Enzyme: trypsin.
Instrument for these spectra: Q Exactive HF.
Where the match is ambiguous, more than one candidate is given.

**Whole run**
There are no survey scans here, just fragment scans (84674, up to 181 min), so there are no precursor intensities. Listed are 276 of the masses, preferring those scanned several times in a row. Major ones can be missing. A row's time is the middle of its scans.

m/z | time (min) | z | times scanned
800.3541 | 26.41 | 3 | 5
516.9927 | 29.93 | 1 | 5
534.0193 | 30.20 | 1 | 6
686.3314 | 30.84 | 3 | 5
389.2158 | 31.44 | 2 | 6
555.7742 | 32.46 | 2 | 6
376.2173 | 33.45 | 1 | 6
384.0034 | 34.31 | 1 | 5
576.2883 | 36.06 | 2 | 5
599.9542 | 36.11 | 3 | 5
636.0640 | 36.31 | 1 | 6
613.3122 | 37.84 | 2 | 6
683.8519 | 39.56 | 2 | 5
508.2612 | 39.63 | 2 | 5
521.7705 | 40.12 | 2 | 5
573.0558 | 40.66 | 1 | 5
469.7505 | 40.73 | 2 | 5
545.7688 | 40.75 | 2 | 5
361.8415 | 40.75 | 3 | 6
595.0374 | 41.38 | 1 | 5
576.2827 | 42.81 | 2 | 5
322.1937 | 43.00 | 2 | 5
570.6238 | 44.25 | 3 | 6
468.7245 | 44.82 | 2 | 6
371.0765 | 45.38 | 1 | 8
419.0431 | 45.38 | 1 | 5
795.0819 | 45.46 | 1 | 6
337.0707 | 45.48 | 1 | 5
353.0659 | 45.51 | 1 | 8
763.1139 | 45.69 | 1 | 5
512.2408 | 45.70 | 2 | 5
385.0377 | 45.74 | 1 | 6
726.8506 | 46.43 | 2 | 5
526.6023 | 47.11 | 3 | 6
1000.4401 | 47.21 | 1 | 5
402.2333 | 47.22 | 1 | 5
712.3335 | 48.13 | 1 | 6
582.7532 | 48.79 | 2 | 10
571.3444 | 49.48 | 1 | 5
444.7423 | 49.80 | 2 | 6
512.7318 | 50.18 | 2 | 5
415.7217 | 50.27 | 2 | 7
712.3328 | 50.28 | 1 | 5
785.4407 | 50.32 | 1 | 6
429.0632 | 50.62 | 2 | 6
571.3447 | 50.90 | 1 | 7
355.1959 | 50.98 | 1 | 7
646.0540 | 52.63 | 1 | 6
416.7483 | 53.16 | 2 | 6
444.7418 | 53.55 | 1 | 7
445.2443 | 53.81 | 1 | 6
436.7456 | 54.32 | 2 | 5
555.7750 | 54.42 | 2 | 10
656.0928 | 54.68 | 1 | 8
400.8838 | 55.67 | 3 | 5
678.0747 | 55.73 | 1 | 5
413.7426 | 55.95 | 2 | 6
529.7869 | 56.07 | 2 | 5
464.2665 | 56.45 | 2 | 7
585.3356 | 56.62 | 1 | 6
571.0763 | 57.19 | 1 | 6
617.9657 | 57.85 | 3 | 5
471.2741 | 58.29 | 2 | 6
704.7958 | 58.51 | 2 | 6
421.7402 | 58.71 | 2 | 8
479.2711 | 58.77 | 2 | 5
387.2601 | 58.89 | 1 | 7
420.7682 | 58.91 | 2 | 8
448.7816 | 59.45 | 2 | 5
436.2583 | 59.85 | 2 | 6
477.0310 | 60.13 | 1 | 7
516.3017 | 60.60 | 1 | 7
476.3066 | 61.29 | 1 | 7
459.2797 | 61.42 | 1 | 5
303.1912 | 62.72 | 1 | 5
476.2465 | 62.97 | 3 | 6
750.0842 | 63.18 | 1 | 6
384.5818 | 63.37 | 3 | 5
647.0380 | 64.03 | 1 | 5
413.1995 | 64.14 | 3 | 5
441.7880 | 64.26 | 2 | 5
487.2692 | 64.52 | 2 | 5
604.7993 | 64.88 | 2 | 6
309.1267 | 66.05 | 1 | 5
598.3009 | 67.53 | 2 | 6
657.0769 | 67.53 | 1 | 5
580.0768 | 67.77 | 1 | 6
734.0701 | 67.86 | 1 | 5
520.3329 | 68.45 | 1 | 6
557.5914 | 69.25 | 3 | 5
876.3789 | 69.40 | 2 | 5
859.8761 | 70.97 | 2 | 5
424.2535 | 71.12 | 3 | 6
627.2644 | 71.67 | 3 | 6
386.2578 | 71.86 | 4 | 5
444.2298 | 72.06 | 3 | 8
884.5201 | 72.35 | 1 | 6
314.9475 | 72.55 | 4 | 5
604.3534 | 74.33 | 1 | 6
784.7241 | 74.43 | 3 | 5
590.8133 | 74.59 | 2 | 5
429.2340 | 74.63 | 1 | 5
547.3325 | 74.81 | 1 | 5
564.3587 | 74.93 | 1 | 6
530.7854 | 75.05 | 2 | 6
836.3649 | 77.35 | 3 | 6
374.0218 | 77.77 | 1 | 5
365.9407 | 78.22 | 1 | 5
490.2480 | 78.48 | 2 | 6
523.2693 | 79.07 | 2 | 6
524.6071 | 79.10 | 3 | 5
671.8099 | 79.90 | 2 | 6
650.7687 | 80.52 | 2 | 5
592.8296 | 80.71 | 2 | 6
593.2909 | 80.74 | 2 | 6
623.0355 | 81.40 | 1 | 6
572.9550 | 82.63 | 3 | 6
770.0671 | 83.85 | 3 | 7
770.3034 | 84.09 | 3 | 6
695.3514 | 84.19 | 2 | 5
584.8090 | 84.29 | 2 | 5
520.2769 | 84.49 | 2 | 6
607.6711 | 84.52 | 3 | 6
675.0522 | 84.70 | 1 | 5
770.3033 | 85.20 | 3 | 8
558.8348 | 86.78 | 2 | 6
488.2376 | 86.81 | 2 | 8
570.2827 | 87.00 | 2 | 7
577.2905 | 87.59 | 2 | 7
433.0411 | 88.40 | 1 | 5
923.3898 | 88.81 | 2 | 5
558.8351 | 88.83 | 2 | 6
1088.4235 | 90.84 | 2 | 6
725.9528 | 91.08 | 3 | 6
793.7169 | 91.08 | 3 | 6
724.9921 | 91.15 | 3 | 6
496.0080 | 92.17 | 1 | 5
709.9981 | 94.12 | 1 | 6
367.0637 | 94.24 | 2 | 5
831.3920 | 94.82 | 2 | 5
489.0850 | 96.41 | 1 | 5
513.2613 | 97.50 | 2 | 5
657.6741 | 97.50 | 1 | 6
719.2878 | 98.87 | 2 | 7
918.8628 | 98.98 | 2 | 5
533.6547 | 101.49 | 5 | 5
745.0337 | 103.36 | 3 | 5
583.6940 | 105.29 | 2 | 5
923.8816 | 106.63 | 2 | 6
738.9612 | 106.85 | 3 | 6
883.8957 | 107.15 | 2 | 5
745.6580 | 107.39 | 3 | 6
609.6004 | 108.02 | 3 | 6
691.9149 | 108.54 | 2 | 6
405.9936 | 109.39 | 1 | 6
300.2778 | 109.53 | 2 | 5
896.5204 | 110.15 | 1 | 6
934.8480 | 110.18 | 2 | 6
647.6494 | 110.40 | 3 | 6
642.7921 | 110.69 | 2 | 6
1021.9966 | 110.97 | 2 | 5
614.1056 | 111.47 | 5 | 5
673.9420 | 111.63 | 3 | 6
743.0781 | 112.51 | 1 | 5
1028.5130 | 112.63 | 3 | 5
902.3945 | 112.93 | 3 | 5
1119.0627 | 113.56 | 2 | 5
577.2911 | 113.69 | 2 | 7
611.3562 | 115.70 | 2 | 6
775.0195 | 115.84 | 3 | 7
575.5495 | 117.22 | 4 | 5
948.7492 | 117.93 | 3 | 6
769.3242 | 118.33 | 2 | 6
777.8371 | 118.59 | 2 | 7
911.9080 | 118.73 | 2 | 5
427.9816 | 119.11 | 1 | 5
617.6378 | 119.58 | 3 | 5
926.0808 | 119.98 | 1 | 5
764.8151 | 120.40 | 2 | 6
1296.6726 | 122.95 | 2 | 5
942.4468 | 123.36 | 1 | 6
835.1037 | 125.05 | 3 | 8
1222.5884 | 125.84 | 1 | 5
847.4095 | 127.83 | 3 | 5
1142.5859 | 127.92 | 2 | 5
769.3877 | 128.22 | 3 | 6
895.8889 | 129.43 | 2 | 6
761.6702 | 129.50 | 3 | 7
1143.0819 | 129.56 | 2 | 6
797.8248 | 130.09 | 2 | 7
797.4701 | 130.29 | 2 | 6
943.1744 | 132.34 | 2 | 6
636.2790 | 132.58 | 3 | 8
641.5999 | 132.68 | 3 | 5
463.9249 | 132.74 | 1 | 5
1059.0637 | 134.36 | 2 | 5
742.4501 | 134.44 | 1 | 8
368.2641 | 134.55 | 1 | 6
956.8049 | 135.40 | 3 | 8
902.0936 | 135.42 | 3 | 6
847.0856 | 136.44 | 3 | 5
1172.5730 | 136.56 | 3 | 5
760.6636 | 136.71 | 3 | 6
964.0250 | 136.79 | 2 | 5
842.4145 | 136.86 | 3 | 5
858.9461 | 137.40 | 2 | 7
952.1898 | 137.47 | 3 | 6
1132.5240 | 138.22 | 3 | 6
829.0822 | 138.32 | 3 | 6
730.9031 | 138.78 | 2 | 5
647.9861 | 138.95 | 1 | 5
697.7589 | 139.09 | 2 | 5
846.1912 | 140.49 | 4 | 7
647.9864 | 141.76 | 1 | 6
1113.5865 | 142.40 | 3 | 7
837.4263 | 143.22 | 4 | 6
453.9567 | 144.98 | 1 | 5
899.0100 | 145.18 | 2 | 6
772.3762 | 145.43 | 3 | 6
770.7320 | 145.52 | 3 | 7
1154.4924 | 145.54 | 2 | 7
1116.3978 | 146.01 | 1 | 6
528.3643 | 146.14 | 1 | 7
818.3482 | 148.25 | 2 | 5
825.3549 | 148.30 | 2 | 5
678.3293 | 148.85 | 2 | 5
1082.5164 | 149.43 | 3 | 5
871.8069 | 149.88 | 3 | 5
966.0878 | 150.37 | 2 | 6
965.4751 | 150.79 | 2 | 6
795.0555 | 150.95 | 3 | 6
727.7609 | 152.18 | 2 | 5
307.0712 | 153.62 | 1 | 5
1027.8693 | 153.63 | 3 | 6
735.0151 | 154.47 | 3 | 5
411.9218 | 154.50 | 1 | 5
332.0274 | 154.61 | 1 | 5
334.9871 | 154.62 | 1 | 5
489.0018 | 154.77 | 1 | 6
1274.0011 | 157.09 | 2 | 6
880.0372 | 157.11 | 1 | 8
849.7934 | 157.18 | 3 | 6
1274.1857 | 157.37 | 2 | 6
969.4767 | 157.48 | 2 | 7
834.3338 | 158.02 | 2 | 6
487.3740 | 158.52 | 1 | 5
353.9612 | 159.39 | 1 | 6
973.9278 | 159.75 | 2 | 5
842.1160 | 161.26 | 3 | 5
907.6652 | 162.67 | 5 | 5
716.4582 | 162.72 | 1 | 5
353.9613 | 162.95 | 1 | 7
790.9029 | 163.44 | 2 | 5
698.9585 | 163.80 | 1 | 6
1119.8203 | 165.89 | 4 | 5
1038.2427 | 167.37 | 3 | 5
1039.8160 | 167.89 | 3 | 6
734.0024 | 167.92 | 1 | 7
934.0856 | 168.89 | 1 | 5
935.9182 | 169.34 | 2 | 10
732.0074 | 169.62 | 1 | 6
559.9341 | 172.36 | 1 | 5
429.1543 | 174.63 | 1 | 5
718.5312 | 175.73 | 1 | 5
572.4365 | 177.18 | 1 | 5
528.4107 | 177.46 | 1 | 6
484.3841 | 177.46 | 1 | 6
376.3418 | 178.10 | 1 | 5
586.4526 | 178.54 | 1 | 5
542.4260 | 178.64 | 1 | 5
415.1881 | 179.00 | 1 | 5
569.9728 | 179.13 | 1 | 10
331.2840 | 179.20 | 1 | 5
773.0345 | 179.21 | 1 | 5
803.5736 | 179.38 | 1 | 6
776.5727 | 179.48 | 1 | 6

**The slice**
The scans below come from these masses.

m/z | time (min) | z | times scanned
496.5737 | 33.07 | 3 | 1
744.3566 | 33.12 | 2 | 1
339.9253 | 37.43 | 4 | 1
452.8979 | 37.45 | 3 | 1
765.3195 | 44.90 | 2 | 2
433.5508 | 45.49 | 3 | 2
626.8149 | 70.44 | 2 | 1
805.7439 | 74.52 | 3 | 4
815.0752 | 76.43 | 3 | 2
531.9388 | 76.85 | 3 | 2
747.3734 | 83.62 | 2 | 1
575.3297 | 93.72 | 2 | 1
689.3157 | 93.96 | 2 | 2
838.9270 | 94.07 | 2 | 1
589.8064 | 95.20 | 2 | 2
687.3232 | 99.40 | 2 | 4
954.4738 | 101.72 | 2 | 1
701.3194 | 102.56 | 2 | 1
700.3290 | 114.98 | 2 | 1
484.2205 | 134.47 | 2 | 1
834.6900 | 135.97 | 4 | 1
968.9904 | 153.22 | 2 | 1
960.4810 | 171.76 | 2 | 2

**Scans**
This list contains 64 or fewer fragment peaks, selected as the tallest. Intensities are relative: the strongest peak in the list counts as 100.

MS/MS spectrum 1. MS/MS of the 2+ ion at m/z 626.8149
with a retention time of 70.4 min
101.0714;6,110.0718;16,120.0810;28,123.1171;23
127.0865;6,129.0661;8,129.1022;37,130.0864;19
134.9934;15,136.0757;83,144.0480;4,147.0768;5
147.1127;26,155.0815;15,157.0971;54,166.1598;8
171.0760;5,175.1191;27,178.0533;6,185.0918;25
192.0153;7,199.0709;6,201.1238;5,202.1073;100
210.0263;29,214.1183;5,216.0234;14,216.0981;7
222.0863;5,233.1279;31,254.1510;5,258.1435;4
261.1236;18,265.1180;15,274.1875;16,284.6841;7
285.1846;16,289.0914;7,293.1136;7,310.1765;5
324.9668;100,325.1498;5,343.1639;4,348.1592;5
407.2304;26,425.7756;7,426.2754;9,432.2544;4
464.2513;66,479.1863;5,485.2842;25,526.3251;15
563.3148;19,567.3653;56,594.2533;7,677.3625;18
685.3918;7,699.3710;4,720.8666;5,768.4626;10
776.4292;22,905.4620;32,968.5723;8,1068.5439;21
Fragment ions:
y1-H2O: 129.1022
y1-NH3: 130.0864
immonium Y: 136.0757
y1: 147.1127
a2: 157.0971
b2: 185.0918
int(VGP): 254.1510
y2: 310.1765
int(EVN-H2O): 325.1498
int(EVN): 343.1639
b3: 348.1592
y3: 407.2304
y4: 464.2513
y5: 563.3148
y6: 677.3625
y7: 776.4292
y8: 905.4620
y9: 1068.5439
Possible identities:
#1 SPYEVNVGPYK	almost certain

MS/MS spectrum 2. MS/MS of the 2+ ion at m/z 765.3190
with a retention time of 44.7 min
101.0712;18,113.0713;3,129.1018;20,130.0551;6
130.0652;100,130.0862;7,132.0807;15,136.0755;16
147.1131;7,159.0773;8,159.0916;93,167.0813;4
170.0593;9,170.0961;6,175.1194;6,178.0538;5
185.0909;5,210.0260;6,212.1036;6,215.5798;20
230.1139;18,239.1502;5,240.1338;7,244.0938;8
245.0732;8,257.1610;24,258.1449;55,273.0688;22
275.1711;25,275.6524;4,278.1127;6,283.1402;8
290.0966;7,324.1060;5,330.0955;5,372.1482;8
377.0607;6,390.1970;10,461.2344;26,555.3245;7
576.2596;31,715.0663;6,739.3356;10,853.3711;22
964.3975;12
Fragment ions:
immonium Q: 101.0712
y1-H2O: 129.1018
y1-NH3: 130.0862
immonium Y: 136.0755
y1: 147.1131
int(GT): 159.0773
immonium W: 159.0916
int(TQ-H2O): 212.1036
int(TQ): 230.1139
int(DQ): 244.0938
y2-H2O: 257.1610
y2-NH3: 258.1449
y2: 275.1711
int(NY): 278.1127
b2: 290.0966
y3: 390.1970
y4: 461.2344
y5: 576.2596
y6: 739.3356
y7: 853.3711
y8-NH3: 964.3975
Possible identities:
#1 WCGTTQNYDADQK	highly likely

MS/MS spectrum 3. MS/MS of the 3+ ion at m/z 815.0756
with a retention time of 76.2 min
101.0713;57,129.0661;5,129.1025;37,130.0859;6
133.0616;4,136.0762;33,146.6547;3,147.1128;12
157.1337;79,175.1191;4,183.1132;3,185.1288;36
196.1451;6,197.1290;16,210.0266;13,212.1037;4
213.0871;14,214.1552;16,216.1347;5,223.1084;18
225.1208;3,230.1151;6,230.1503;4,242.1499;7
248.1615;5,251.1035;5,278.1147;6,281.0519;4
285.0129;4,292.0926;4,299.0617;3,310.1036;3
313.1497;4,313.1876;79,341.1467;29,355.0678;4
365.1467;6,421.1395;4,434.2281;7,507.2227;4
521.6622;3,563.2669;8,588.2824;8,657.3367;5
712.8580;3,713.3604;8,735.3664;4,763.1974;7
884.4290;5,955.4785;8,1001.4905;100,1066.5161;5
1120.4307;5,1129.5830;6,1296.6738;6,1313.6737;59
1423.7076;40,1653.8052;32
Fragment ions:
immonium Q: 101.0713
y1-H2O: 129.1025
y1-NH3: 130.0859
immonium Y: 136.0762
y1: 147.1128
a2: 157.1337
b2: 185.1288
int(NP): 212.1037
int(PD): 213.0871
int(IQ-CO): 214.1552
int(SK): 216.1347
int(SY-CO): 223.1084
y2-H2O: 230.1503
int(IQ): 242.1499
y2: 248.1615
int(SY): 251.1035
int(YN): 278.1147
int(QPS): 313.1497
b3: 313.1876
int(PDQ): 341.1467
int(SYN): 365.1467
y4: 434.2281
y5: 563.2669
y12 2+: 657.3367
b13-H2O 2+: 712.8580
b13-NH3 2+: 713.3604
b16 2+: 884.4290
y9: 1001.4905
y10: 1129.5830
y12: 1313.6737
y13-H2O: 1423.7076
b15: 1653.8052
Possible identities:
#1 AIQISYNPDQPSKPNNIES[Formyl]ATK	highly likely

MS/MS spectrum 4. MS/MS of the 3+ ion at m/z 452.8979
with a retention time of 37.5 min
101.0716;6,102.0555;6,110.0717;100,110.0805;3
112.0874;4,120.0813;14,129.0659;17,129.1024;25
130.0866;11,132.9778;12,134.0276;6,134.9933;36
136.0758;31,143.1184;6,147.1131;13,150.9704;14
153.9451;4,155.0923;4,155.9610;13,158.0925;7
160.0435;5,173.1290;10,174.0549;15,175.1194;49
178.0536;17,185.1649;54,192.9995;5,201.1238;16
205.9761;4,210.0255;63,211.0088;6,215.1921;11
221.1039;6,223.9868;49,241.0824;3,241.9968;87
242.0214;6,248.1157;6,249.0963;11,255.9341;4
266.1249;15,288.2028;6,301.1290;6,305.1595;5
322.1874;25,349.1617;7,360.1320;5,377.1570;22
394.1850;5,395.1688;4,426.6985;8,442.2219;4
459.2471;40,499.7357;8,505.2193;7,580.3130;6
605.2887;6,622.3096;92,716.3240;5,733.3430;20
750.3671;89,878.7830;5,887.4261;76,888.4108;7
Fragment ions:
immonium Q: 101.0716
immonium E: 102.0555
immonium H: 110.0717
immonium R-NH3: 112.0874
immonium F: 120.0813
immonium Y: 136.0758
y1-NH3: 158.0925
y1: 175.1194
a2: 185.1649
int(QH): 266.1249
int(YH): 301.1290
y2-NH3: 305.1595
y2: 322.1874
int(EQH-H2O): 377.1570
int(QHQ): 394.1850
int(EQH): 395.1688
y3-NH3: 442.2219
y3: 459.2471
y7-NH3 2+: 499.7357
y4-NH3: 605.2887
y4: 622.3096
y5-NH3: 733.3430
y5: 750.3671
y6: 887.4261
Possible identities:
#1 LVEQHQYHFR	almost certain

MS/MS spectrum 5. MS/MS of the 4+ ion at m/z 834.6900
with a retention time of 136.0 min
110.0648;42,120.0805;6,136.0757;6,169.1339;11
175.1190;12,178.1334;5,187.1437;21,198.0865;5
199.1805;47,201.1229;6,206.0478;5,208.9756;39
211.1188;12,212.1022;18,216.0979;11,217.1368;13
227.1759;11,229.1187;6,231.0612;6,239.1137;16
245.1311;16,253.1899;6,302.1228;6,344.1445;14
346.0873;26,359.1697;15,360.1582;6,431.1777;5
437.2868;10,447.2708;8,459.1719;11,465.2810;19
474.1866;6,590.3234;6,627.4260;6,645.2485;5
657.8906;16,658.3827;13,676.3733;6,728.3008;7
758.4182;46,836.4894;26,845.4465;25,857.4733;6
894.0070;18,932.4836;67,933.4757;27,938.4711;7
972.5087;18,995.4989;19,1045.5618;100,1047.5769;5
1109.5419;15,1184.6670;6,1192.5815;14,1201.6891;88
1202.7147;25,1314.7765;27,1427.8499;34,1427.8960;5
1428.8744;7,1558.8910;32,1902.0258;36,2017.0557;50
Fragment ions: none
Possible identities: no peptide assigned

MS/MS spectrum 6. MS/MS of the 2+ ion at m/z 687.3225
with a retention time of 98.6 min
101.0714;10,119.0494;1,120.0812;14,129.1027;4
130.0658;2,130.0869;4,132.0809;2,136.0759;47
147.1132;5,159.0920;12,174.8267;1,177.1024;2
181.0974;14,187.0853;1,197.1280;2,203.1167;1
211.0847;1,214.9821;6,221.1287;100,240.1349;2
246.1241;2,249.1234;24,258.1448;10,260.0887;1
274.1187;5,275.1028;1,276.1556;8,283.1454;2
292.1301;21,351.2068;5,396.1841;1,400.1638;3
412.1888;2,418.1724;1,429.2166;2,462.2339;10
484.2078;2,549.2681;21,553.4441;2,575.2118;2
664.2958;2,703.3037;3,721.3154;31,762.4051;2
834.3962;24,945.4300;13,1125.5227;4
Fragment ions:
immonium Q: 101.0714
immonium F: 120.0812
y1-H2O: 129.1027
y1-NH3: 130.0869
immonium Y: 136.0759
y1: 147.1132
immonium W: 159.0920
a2: 221.1287
int(SW-CO): 246.1241
b2: 249.1234
y2-H2O: 258.1448
int(GDS): 260.0887
int(SW): 274.1187
y2: 276.1556
int(YQ): 292.1301
b3: 412.1888
y3: 462.2339
y4: 549.2681
y5: 664.2958
y6-H2O: 703.3037
y6: 721.3154
y7: 834.3962
y8-NH3: 945.4300
y9: 1125.5227
Possible identities:
#1 TFYQIGDSWEK	almost certain

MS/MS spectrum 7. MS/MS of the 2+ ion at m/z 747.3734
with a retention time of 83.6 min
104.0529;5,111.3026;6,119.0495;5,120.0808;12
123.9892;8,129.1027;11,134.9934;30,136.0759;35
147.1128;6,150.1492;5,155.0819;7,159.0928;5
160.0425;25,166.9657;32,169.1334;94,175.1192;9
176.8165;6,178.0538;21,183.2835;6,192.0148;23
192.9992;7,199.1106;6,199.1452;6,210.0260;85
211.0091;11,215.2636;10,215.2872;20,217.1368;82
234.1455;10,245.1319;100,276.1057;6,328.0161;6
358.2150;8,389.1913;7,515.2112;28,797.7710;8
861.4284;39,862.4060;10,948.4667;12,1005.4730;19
Fragment ions:
immonium M: 104.0529
y1-H2O: 129.1027
y1: 147.1128
a2: 217.1368
y2: 234.1455
b2: 245.1319
b3: 358.2150
int(PSQSD): 515.2112
y8: 861.4284
y9: 948.4667
y10: 1005.4730
Possible identities:
#1 LMLMGSPSQSDISK	almost certain

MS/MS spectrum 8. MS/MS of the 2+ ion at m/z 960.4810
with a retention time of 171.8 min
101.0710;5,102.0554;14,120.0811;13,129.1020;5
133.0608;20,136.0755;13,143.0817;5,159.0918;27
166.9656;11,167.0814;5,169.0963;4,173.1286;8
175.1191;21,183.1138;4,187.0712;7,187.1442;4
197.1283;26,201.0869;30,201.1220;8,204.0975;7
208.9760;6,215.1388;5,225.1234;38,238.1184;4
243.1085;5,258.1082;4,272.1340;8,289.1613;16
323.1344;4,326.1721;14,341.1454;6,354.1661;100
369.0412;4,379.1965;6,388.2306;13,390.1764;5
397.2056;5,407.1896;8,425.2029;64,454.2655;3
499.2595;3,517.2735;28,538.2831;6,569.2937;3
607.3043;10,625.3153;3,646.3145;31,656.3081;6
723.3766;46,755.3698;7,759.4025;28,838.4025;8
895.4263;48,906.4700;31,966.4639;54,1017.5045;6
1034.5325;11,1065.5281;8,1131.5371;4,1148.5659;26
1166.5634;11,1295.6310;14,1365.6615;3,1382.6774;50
Fragment ions:
immonium Q: 101.0710
immonium E: 102.0554
immonium F: 120.0811
int(LS-CO): 173.1286
y1: 175.1191
int(LS-H2O): 183.1138
a2: 197.1283
int(EA): 201.0869
int(LS): 201.1220
b2: 225.1234
int(NQ): 243.1085
y2-NH3: 272.1340
y2: 289.1613
a3: 326.1721
b3: 354.1661
y3: 388.2306
int(FNQ): 390.1764
a4: 397.2056
b4-H2O: 407.1896
b4: 425.2029
y4-H2O: 499.2595
y4: 517.2735
b5: 538.2831
b6-H2O: 607.3043
b6: 625.3153
y5: 646.3145
b7-NH3: 755.3698
y6: 759.4025
y7: 906.4700
y8-NH3: 1017.5045
y8: 1034.5325
y9-NH3: 1131.5371
y9: 1148.5659
y10: 1295.6310
y11-NH3: 1365.6615
y11: 1382.6774
Possible identities:
#1 [Gln->pyro-Glu]-QLEALSFNQFLEEVNR	almost certain

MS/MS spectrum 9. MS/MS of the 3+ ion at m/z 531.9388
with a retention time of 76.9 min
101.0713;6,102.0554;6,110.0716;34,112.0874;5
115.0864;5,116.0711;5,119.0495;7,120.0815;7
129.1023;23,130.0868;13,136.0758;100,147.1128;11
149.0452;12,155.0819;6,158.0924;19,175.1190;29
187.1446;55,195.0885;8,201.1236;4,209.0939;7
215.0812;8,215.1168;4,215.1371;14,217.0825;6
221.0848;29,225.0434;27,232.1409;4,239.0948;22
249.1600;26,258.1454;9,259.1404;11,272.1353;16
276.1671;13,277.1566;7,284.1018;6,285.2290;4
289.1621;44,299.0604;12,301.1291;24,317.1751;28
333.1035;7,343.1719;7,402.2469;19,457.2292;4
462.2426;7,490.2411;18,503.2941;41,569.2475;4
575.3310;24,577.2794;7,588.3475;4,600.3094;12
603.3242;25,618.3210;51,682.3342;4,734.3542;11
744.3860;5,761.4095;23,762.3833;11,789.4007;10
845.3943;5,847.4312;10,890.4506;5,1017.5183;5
Fragment ions:
immonium Q: 101.0713
immonium H: 110.0716
immonium R-NH3: 112.0874
immonium Y: 136.0758
y1-NH3: 158.0924
y1: 175.1190
int(TL-CO): 187.1446
int(HG): 195.0885
y2-NH3: 215.1168
int(TL): 215.1371
int(DT): 217.0825
y2: 232.1409
a2: 249.1600
y3-NH3: 272.1353
b2: 277.1566
y3: 289.1621
int(YH): 301.1291
y4: 402.2469
y5: 503.2941
b4: 577.2794
y6-H2O: 600.3094
y6: 618.3210
b7-H2O: 845.3943
Possible identities:
#1 YLYHGQTLDTLGGR	almost certain

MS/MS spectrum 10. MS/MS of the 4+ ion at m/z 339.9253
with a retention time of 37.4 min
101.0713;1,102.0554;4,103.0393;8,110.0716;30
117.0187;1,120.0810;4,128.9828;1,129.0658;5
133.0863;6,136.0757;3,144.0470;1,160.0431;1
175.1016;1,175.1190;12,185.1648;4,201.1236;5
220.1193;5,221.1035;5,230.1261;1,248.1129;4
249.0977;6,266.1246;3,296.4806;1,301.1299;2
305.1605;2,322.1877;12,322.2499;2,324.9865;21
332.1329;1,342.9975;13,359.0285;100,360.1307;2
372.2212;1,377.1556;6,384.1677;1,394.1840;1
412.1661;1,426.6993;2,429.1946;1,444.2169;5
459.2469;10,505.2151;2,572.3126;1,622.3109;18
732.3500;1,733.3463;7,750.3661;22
Same neutral mass as scan 4, in a different charge state and at about the same time. Shared peaks include that scan's y1, y2, y3, y4 and y5.
Fragment ions:
immonium Q: 101.0713
immonium E: 102.0554
immonium H: 110.0716
immonium F: 120.0810
immonium Y: 136.0757
y1: 175.1190
a2: 185.1648
y3 2+: 230.1261
y6 3+: 296.4806
y2-NH3: 305.1605
y2: 322.1877
int(QHQ): 394.1840
y6 2+: 444.2169
y3: 459.2469
y4: 622.3109
y5-NH3: 733.3463
y5: 750.3661
Possible identities:
#1 LVEQHQYHFR	almost certain

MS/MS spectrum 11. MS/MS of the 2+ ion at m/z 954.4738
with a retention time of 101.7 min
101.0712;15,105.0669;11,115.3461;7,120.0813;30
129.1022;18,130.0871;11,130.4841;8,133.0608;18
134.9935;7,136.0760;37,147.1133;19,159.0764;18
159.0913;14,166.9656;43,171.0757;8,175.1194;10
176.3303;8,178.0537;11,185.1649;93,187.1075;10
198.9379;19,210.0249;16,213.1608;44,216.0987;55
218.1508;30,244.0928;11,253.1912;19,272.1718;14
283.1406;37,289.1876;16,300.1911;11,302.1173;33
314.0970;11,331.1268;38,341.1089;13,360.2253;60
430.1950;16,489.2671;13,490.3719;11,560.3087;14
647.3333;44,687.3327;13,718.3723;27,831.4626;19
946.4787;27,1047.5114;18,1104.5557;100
Fragment ions:
immonium Q: 101.0712
immonium F: 120.0813
y1-H2O: 129.1022
y1-NH3: 130.0871
y1: 147.1133
int(GT): 159.0764
a2: 185.1649
int(VS): 187.1075
b2: 213.1608
int(SQ): 216.0987
y2: 218.1508
int(QD): 244.0928
y3: 289.1876
b3: 300.1911
int(SQD): 331.1268
y4: 360.2253
int(VSQD): 430.1950
y5: 489.2671
y6: 560.3087
y7: 647.3333
y8: 718.3723
y9: 831.4626
y10: 946.4787
y12: 1104.5557
Possible identities:
#1 LVSQDNFGTDLASAEAAAK	almost certain

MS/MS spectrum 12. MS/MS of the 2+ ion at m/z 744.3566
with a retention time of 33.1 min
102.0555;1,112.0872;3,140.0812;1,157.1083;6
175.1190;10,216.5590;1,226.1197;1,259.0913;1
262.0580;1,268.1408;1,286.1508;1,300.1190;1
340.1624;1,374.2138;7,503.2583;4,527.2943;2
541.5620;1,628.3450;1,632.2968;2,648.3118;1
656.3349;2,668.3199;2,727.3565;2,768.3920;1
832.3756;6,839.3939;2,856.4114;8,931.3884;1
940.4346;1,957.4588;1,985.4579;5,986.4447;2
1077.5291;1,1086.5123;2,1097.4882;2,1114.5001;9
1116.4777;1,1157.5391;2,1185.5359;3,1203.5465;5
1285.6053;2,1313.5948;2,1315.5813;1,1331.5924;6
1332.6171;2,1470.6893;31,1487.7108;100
Fragment ions:
immonium E: 102.0555
immonium R-NH3: 112.0872
y1-H2O: 157.1083
y1: 175.1190
b2-NH3: 268.1408
y2-NH3: 286.1508
y3: 374.2138
y4: 503.2583
b4: 527.2943
y5: 632.2968
b5: 656.3349
y7: 832.3756
b7-NH3: 839.3939
b7: 856.4114
a8: 957.4588
b8: 985.4579
b9: 1114.5001
a10: 1157.5391
b10: 1185.5359
y10: 1203.5465
a11: 1285.6053
b11: 1313.5948
y11: 1331.5924
p: 1487.7108
Possible identities:
#1 RQLEEAEEEAQR	almost certain

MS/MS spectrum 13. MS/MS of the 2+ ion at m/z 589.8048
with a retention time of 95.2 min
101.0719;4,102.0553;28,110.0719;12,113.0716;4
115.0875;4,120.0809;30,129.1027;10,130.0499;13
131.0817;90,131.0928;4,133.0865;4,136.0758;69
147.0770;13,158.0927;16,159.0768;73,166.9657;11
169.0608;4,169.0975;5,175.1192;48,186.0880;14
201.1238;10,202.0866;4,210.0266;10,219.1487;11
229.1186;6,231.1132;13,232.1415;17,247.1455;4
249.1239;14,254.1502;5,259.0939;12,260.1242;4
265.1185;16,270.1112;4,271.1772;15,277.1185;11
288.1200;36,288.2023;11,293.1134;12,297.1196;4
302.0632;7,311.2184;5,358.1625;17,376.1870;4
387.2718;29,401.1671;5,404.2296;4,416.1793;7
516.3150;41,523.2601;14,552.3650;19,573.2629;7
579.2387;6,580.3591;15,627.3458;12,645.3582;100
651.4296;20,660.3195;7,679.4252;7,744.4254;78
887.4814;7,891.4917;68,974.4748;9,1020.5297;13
Fragment ions:
immonium E: 102.0553
immonium F: 120.0809
a2: 131.0817
y1-NH3: 158.0927
b2: 159.0768
y1: 175.1192
int(VE-CO): 201.1238
int(FV-CO): 219.1487
int(VE): 229.1186
int(FV): 247.1455
int(EF-CO): 249.1239
int(EE): 259.0939
a3: 260.1242
b3-H2O: 270.1112
y2-NH3: 271.1772
int(EF): 277.1185
b3: 288.1200
y2: 288.2023
int(VEE): 358.1625
int(EFV): 376.1870
y3: 387.2718
y4: 516.3150
y5-H2O: 627.3458
y5: 645.3582
y6: 744.4254
y7: 891.4917
y8: 1020.5297
Possible identities:
#1 SAEFVEEVIR	almost certain
Further peaks fit a co-eluting peptide: GLRPGVVYEGQLISVQHYGQR, 4+, precursor 589.82. Ions: y4 523.2601, b6 580.3591, y5 660.3195, b7 679.4252, y8 974.4748

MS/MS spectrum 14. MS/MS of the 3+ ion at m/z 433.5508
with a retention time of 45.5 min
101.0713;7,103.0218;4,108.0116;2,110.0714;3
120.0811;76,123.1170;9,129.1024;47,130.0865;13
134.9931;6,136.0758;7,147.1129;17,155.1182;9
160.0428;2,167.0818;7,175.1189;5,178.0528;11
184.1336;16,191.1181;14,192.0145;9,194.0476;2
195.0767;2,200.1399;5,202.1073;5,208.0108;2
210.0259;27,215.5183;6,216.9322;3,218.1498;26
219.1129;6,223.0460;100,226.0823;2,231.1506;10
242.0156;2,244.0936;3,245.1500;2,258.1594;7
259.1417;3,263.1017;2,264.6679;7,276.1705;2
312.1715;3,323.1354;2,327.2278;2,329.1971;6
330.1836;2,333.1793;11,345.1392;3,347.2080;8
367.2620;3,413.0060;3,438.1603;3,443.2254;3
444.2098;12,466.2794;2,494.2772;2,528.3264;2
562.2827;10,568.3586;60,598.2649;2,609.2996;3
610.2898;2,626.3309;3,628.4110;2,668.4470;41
Fragment ions:
immonium Q: 101.0713
immonium F: 120.0811
y1-H2O: 129.1024
y1-NH3: 130.0865
y1: 147.1129
y2-H2O: 200.1399
y2: 218.1498
b2-H2O: 258.1594
b2-NH3: 259.1417
b2: 276.1705
b3-H2O: 329.1971
b3-NH3: 330.1836
y3: 333.1793
int(DQT): 345.1392
b3: 347.2080
y4-H2O: 443.2254
y4-NH3: 444.2098
a4: 466.2794
b4: 494.2772
y5: 562.2827
b5: 609.2996
Possible identities:
#1 KFAFDQTQDAK	almost certain

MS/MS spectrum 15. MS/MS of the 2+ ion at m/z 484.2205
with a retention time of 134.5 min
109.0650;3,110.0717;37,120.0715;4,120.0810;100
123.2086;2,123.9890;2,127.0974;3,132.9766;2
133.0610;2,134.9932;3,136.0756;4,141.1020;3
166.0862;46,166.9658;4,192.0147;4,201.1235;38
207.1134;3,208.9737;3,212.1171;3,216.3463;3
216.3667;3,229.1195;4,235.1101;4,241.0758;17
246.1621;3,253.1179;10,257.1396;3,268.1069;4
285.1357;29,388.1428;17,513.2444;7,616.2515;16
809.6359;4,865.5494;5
Fragment ions:
immonium H: 110.0717
immonium F: 120.0810
y1: 166.0862
a2: 201.1235
b2: 229.1195
y2-H2O: 235.1101
int(HC): 241.0758
y2: 253.1179
int(FH-CO): 257.1396
int(FH): 285.1357
int(FHC): 388.1428
b4: 513.2444
b5: 616.2515
Possible identities:
#1 DLFHCVSF	more likely than not

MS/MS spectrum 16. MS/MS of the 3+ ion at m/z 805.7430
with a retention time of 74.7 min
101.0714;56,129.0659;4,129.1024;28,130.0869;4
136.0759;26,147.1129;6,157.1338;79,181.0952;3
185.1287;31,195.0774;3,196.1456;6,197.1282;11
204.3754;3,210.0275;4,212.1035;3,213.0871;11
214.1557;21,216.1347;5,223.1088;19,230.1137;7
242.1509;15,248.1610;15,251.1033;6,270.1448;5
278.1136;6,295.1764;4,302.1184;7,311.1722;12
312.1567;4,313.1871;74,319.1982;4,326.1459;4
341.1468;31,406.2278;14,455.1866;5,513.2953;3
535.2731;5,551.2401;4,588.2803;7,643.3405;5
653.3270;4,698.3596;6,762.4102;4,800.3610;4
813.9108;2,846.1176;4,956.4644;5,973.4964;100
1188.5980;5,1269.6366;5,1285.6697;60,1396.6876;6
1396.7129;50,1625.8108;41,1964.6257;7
Against scan 3, the neutral mass is about 28.00 Da lighter. The peaks in common include scan 3's b2, b3, y1 and y2. Shifted by that mass, divided by the ion's charge: that scan's y4 to 406.2278, y5 to 535.2731, y9 to 973.4964, y12 to 1285.6697, y12 2+ to 643.3405.
Fragment ions:
immonium Q: 101.0714
y1-H2O: 129.1024
y1-NH3: 130.0869
immonium Y: 136.0759
y1: 147.1129
a2: 157.1338
b2: 185.1287
int(NP): 212.1035
int(PD): 213.0871
int(IQ-CO): 214.1557
int(SK): 216.1347
int(SY-CO): 223.1088
int(IQ): 242.1509
y2: 248.1610
int(SY): 251.1033
int(YN): 278.1136
b3-H2O: 295.1764
b3: 313.1871
y3: 319.1982
int(PNN): 326.1459
int(PDQ): 341.1468
y4: 406.2278
int(NPDQ): 455.1866
y5: 535.2731
y12 2+: 643.3405
int(PDQPSK): 653.3270
y13-H2O 2+: 698.3596
y9-NH3: 956.4644
y9: 973.4964
y12: 1285.6697
y13-NH3: 1396.7129
y15: 1625.8108
Possible identities:
#1 AIQISYNPDQPSKPNNIESATK	almost certain

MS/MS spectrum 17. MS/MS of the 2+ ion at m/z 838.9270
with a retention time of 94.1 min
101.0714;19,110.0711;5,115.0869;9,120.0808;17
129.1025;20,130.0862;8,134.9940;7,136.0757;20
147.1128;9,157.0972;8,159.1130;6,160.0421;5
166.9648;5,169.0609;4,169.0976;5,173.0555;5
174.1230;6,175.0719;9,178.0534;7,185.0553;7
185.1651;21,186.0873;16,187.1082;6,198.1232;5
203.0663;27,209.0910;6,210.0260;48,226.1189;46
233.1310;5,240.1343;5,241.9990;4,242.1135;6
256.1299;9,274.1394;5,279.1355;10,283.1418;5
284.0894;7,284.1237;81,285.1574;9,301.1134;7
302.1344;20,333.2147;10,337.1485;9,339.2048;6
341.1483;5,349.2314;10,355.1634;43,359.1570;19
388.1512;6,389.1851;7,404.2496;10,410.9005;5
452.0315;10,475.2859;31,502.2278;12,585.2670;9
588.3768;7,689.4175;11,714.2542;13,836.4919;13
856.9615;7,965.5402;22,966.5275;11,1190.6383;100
Fragment ions:
immonium Q: 101.0714
immonium F: 120.0808
y1-H2O: 129.1025
y1-NH3: 130.0862
y1: 147.1128
int(VG): 157.0972
int(SV-CO): 159.1130
int(SV-H2O): 169.0976
a2: 175.0719
b2-H2O: 185.0553
int(GQ): 186.0873
int(SV): 187.1082
int(QP-CO): 198.1232
b2: 203.0663
int(QP): 226.1189
a3: 274.1394
int(GQP): 283.1418
b3-H2O: 284.1237
int(VGQ): 285.1574
b3: 302.1344
y3: 333.2147
int(PQE-H2O): 337.1485
b4-H2O: 341.1483
int(PQE): 355.1634
b4: 359.1570
y4: 404.2496
y5: 475.2859
int(PQEF): 502.2278
y6: 588.3768
y7: 689.4175
y8: 836.4919
y9: 965.5402
y11: 1190.6383
Possible identities:
#1 DSVGQPQEFTLAASVK	more likely than not

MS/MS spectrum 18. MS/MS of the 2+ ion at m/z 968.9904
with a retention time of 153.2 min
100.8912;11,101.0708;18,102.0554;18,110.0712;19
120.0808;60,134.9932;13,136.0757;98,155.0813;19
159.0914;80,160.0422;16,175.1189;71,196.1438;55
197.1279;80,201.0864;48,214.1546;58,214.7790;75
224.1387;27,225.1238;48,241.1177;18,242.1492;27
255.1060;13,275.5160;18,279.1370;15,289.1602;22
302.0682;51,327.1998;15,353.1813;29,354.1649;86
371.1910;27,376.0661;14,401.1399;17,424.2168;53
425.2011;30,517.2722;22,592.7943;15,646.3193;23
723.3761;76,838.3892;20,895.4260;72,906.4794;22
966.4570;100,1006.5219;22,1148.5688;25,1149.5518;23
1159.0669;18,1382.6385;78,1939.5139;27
Relative to scan 8, this peptide measures about 17.02 Da heavier. Recurring here: scan 8's y1, y2, y4, y5, y7 and y9. Moved by the same mass: scan 8's b2 to 242.1492, b3 to 371.1910.
Fragment ions:
a1: 101.0708
immonium E: 102.0554
immonium F: 120.0808
y1: 175.1189
a2: 214.1546
b2-H2O: 224.1387
b2-NH3: 225.1238
b2: 242.1492
y2: 289.1602
b3-H2O: 353.1813
b3-NH3: 354.1649
b3: 371.1910
b4-H2O: 424.2168
b4-NH3: 425.2011
y4: 517.2722
y5: 646.3193
y7: 906.4794
y9: 1148.5688
Possible identities:
#1 QLEALSFNQFLEEVNR	almost certain

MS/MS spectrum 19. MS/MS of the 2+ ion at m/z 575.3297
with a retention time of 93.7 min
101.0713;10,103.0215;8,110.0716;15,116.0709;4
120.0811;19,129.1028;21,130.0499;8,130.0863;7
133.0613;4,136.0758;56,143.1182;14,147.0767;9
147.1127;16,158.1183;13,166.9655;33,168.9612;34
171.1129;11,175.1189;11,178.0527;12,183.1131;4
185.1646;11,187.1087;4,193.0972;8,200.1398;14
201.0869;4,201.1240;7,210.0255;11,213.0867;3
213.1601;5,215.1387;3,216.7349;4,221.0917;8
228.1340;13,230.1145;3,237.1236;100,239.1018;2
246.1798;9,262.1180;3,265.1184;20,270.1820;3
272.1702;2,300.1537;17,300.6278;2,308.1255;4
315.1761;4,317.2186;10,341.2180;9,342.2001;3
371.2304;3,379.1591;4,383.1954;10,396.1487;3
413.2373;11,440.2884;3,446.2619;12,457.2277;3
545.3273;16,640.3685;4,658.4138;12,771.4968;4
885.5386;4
Fragment ions:
y1-H2O: 129.1028
y1-NH3: 130.0863
immonium Y: 136.0758
y1: 147.1127
a2: 237.1236
y2: 246.1798
b2: 265.1184
int(VEA): 300.1537
y3: 317.2186
int(NII): 341.2180
int(IVE): 342.2001
b3: 379.1591
int(IVEA): 413.2373
int(NIIV): 440.2884
y4: 446.2619
y5: 545.3273
y6: 658.4138
y7: 771.4968
y8: 885.5386
Possible identities:
#1 TYNIIVEAVK	almost certain

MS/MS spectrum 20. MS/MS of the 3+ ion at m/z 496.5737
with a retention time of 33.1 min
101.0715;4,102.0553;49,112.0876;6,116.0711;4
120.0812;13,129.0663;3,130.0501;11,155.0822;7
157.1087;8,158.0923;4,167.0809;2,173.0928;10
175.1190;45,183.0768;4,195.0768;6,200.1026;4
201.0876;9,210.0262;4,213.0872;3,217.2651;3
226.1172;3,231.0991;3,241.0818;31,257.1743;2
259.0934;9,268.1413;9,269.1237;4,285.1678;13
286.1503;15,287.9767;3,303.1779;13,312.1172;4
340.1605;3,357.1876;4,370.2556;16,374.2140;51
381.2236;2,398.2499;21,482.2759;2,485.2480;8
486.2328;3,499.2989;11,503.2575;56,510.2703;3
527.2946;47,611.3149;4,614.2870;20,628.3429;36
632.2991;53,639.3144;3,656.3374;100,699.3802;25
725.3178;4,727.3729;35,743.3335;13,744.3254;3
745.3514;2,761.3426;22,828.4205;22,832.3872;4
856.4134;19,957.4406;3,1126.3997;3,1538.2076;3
Same neutral mass as scan 12, in a different charge state and at about the same time. Recurring here: that scan's b4, b5, b7, y1, y3, y4, y5 and y7.
Fragment ions:
immonium Q: 101.0715
immonium E: 102.0553
immonium R-NH3: 112.0876
y1-H2O: 157.1087
y1-NH3: 158.0923
int(EA-CO): 173.0928
y1: 175.1190
int(EA-H2O): 183.0768
int(AQ): 200.1026
int(EA): 201.0876
int(EE-CO): 231.0991
int(EE-H2O): 241.0818
a2: 257.1743
int(EE): 259.0934
b2-NH3: 268.1413
b2: 285.1678
y2-NH3: 286.1503
y2: 303.1779
y3-NH3: 357.1876
a3: 370.2556
y3: 374.2140
b3-NH3: 381.2236
b3: 398.2499
y4-H2O: 485.2480
y4-NH3: 486.2328
a4: 499.2989
y4: 503.2575
b4-NH3: 510.2703
b4: 527.2946
y5-H2O: 614.2870
a5: 628.3429
y5: 632.2991
b5-NH3: 639.3144
b5: 656.3374
a6: 699.3802
b6: 727.3729
y6-H2O: 743.3335
y6: 761.3426
a7: 828.4205
y7: 832.3872
b7: 856.4134
Possible identities:
#1 RQLEEAEEEAQR	almost certain

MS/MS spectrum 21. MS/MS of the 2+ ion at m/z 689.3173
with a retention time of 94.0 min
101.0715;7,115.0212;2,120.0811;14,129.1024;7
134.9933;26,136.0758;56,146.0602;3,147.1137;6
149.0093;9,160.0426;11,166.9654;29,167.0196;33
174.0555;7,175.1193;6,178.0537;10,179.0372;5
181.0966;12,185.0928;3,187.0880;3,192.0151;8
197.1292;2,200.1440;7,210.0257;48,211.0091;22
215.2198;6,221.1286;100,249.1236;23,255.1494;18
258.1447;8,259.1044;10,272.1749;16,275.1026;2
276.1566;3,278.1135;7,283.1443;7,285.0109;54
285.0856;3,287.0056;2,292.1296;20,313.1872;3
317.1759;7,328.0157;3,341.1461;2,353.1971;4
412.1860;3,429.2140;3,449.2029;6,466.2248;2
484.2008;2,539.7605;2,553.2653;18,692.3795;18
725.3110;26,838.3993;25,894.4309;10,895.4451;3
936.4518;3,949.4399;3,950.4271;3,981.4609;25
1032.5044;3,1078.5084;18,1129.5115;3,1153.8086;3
Compared with scan 6, the neutral mass is about 3.99 Da heavier. The peaks in common include that scan's b2, b3, y1 and y2. Shifted by that mass: scan 6's y3 to 466.2248, y4 to 553.2653, y6 to 725.3110, y7 to 838.3993, y9 to 1129.5115.
Fragment ions:
immonium Q: 101.0715
immonium F: 120.0811
y1-H2O: 129.1024
immonium Y: 136.0758
y1: 147.1137
a2: 221.1286
b2: 249.1236
y2-H2O: 258.1447
y2: 276.1566
b3: 412.1860
y3-NH3: 449.2029
y3: 466.2248
y4: 553.2653
y6: 725.3110
y7: 838.3993
y8-NH3: 949.4399
y9: 1129.5115
Possible identities:
#1 TFYQIGDSW[Trp->Kynurenin]EK	highly likely

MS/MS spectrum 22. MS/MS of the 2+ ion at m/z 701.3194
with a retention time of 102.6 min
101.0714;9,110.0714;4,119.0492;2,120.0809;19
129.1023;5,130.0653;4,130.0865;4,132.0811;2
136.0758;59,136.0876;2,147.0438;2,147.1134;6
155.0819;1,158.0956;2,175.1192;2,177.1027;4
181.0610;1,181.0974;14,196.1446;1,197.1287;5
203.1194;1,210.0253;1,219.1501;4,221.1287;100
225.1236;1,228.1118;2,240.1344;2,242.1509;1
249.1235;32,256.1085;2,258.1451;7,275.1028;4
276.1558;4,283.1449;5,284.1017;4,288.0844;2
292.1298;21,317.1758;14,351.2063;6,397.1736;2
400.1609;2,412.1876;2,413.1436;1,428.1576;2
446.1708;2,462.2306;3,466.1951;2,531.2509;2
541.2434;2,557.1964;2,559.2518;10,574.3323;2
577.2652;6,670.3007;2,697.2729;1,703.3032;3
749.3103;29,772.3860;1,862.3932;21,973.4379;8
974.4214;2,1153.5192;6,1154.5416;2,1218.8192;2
Relative to scan 6, the neutral mass is about 27.99 Da heavier. Recurring here: scan 6's b2, b3, y1, y2 and y3. Moved by the same mass: that scan's y4 to 577.2652, y6 to 749.3103, y7 to 862.3932, y9 to 1153.5192.
Fragment ions:
immonium Q: 101.0714
immonium F: 120.0809
y1-H2O: 129.1023
y1-NH3: 130.0865
immonium Y: 136.0758
y1: 147.1134
a2: 221.1287
int(QI): 242.1509
b2: 249.1235
y2-H2O: 258.1451
y2: 276.1558
int(GDS[Formyl]): 288.0844
int(YQ): 292.1298
b3: 412.1876
y3: 462.2306
y4-H2O: 559.2518
y4: 577.2652
y6: 749.3103
y7: 862.3932
y9: 1153.5192
Possible identities:
#1 TFYQIGDS[Formyl]WEK	highly likely

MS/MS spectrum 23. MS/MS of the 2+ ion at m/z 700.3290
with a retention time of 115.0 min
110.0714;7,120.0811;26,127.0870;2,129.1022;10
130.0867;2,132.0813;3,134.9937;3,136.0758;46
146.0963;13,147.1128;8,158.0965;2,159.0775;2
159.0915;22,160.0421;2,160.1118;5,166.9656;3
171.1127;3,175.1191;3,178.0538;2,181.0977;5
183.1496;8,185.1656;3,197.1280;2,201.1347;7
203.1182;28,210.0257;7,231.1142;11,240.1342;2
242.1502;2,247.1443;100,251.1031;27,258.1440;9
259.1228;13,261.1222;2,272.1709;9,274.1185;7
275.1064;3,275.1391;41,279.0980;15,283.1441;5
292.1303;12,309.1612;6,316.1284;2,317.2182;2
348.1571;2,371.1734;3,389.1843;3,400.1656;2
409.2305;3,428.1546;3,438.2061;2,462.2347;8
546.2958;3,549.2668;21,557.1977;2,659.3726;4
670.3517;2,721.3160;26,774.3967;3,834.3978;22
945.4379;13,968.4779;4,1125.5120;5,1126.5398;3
Compared with scan 6, the neutral mass is about 26.01 Da heavier. The peaks in common include scan 6's y1, y3, y4, y6, y7 and y9. Shifted by that mass: scan 6's b2 to 275.1391, b3 to 438.2061.
Fragment ions:
immonium F: 120.0811
y1-H2O: 129.1022
y1-NH3: 130.0867
immonium Y: 136.0758
y1: 147.1128
immonium W: 159.0915
int(IG): 171.1127
int(QI): 242.1502
a2: 247.1443
y2-H2O: 258.1440
int(SW): 274.1185
b2: 275.1391
int(YQ): 292.1303
int(WE): 316.1284
b3: 438.2061
y3: 462.2347
y4: 549.2668
y6: 721.3160
y7: 834.3978
y8-NH3: 945.4379
y9: 1125.5120
Possible identities:
#1 [Delta:H(2)C(2)]-TFYQIGDSWEK	highly likely

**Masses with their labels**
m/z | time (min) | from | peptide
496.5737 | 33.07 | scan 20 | RQLEEAEEEAQR
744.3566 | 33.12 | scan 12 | RQLEEAEEEAQR
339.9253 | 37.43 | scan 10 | LVEQHQYHFR
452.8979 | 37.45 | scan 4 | LVEQHQYHFR
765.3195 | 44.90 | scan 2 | WCGTTQNYDADQK
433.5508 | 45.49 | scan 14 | KFAFDQTQDAK
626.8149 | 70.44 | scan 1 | SPYEVNVGPYK
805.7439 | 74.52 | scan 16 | AIQISYNPDQPSKPNNIESATK
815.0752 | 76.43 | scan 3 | AIQISYNPDQPSKPNNIES[Formyl]ATK
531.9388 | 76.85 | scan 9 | YLYHGQTLDTLGGR
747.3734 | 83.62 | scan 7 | LMLMGSPSQSDISK
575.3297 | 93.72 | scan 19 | TYNIIVEAVK
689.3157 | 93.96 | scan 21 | TFYQIGDSW[Trp->Kynurenin]EK
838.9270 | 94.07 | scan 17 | DSVGQPQEFTLAASVK (uncertain)
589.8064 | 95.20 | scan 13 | SAEFVEEVIR
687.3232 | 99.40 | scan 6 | TFYQIGDSWEK
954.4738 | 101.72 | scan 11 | LVSQDNFGTDLASAEAAAK
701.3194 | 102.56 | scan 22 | TFYQIGDS[Formyl]WEK
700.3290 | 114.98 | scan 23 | [Delta:H(2)C(2)]-TFYQIGDSWEK
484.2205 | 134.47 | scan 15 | DLFHCVSF (uncertain)
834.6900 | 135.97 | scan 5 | not assigned
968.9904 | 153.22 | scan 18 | QLEALSFNQFLEEVNR
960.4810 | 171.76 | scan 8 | [Gln->pyro-Glu]-QLEALSFNQFLEEVNR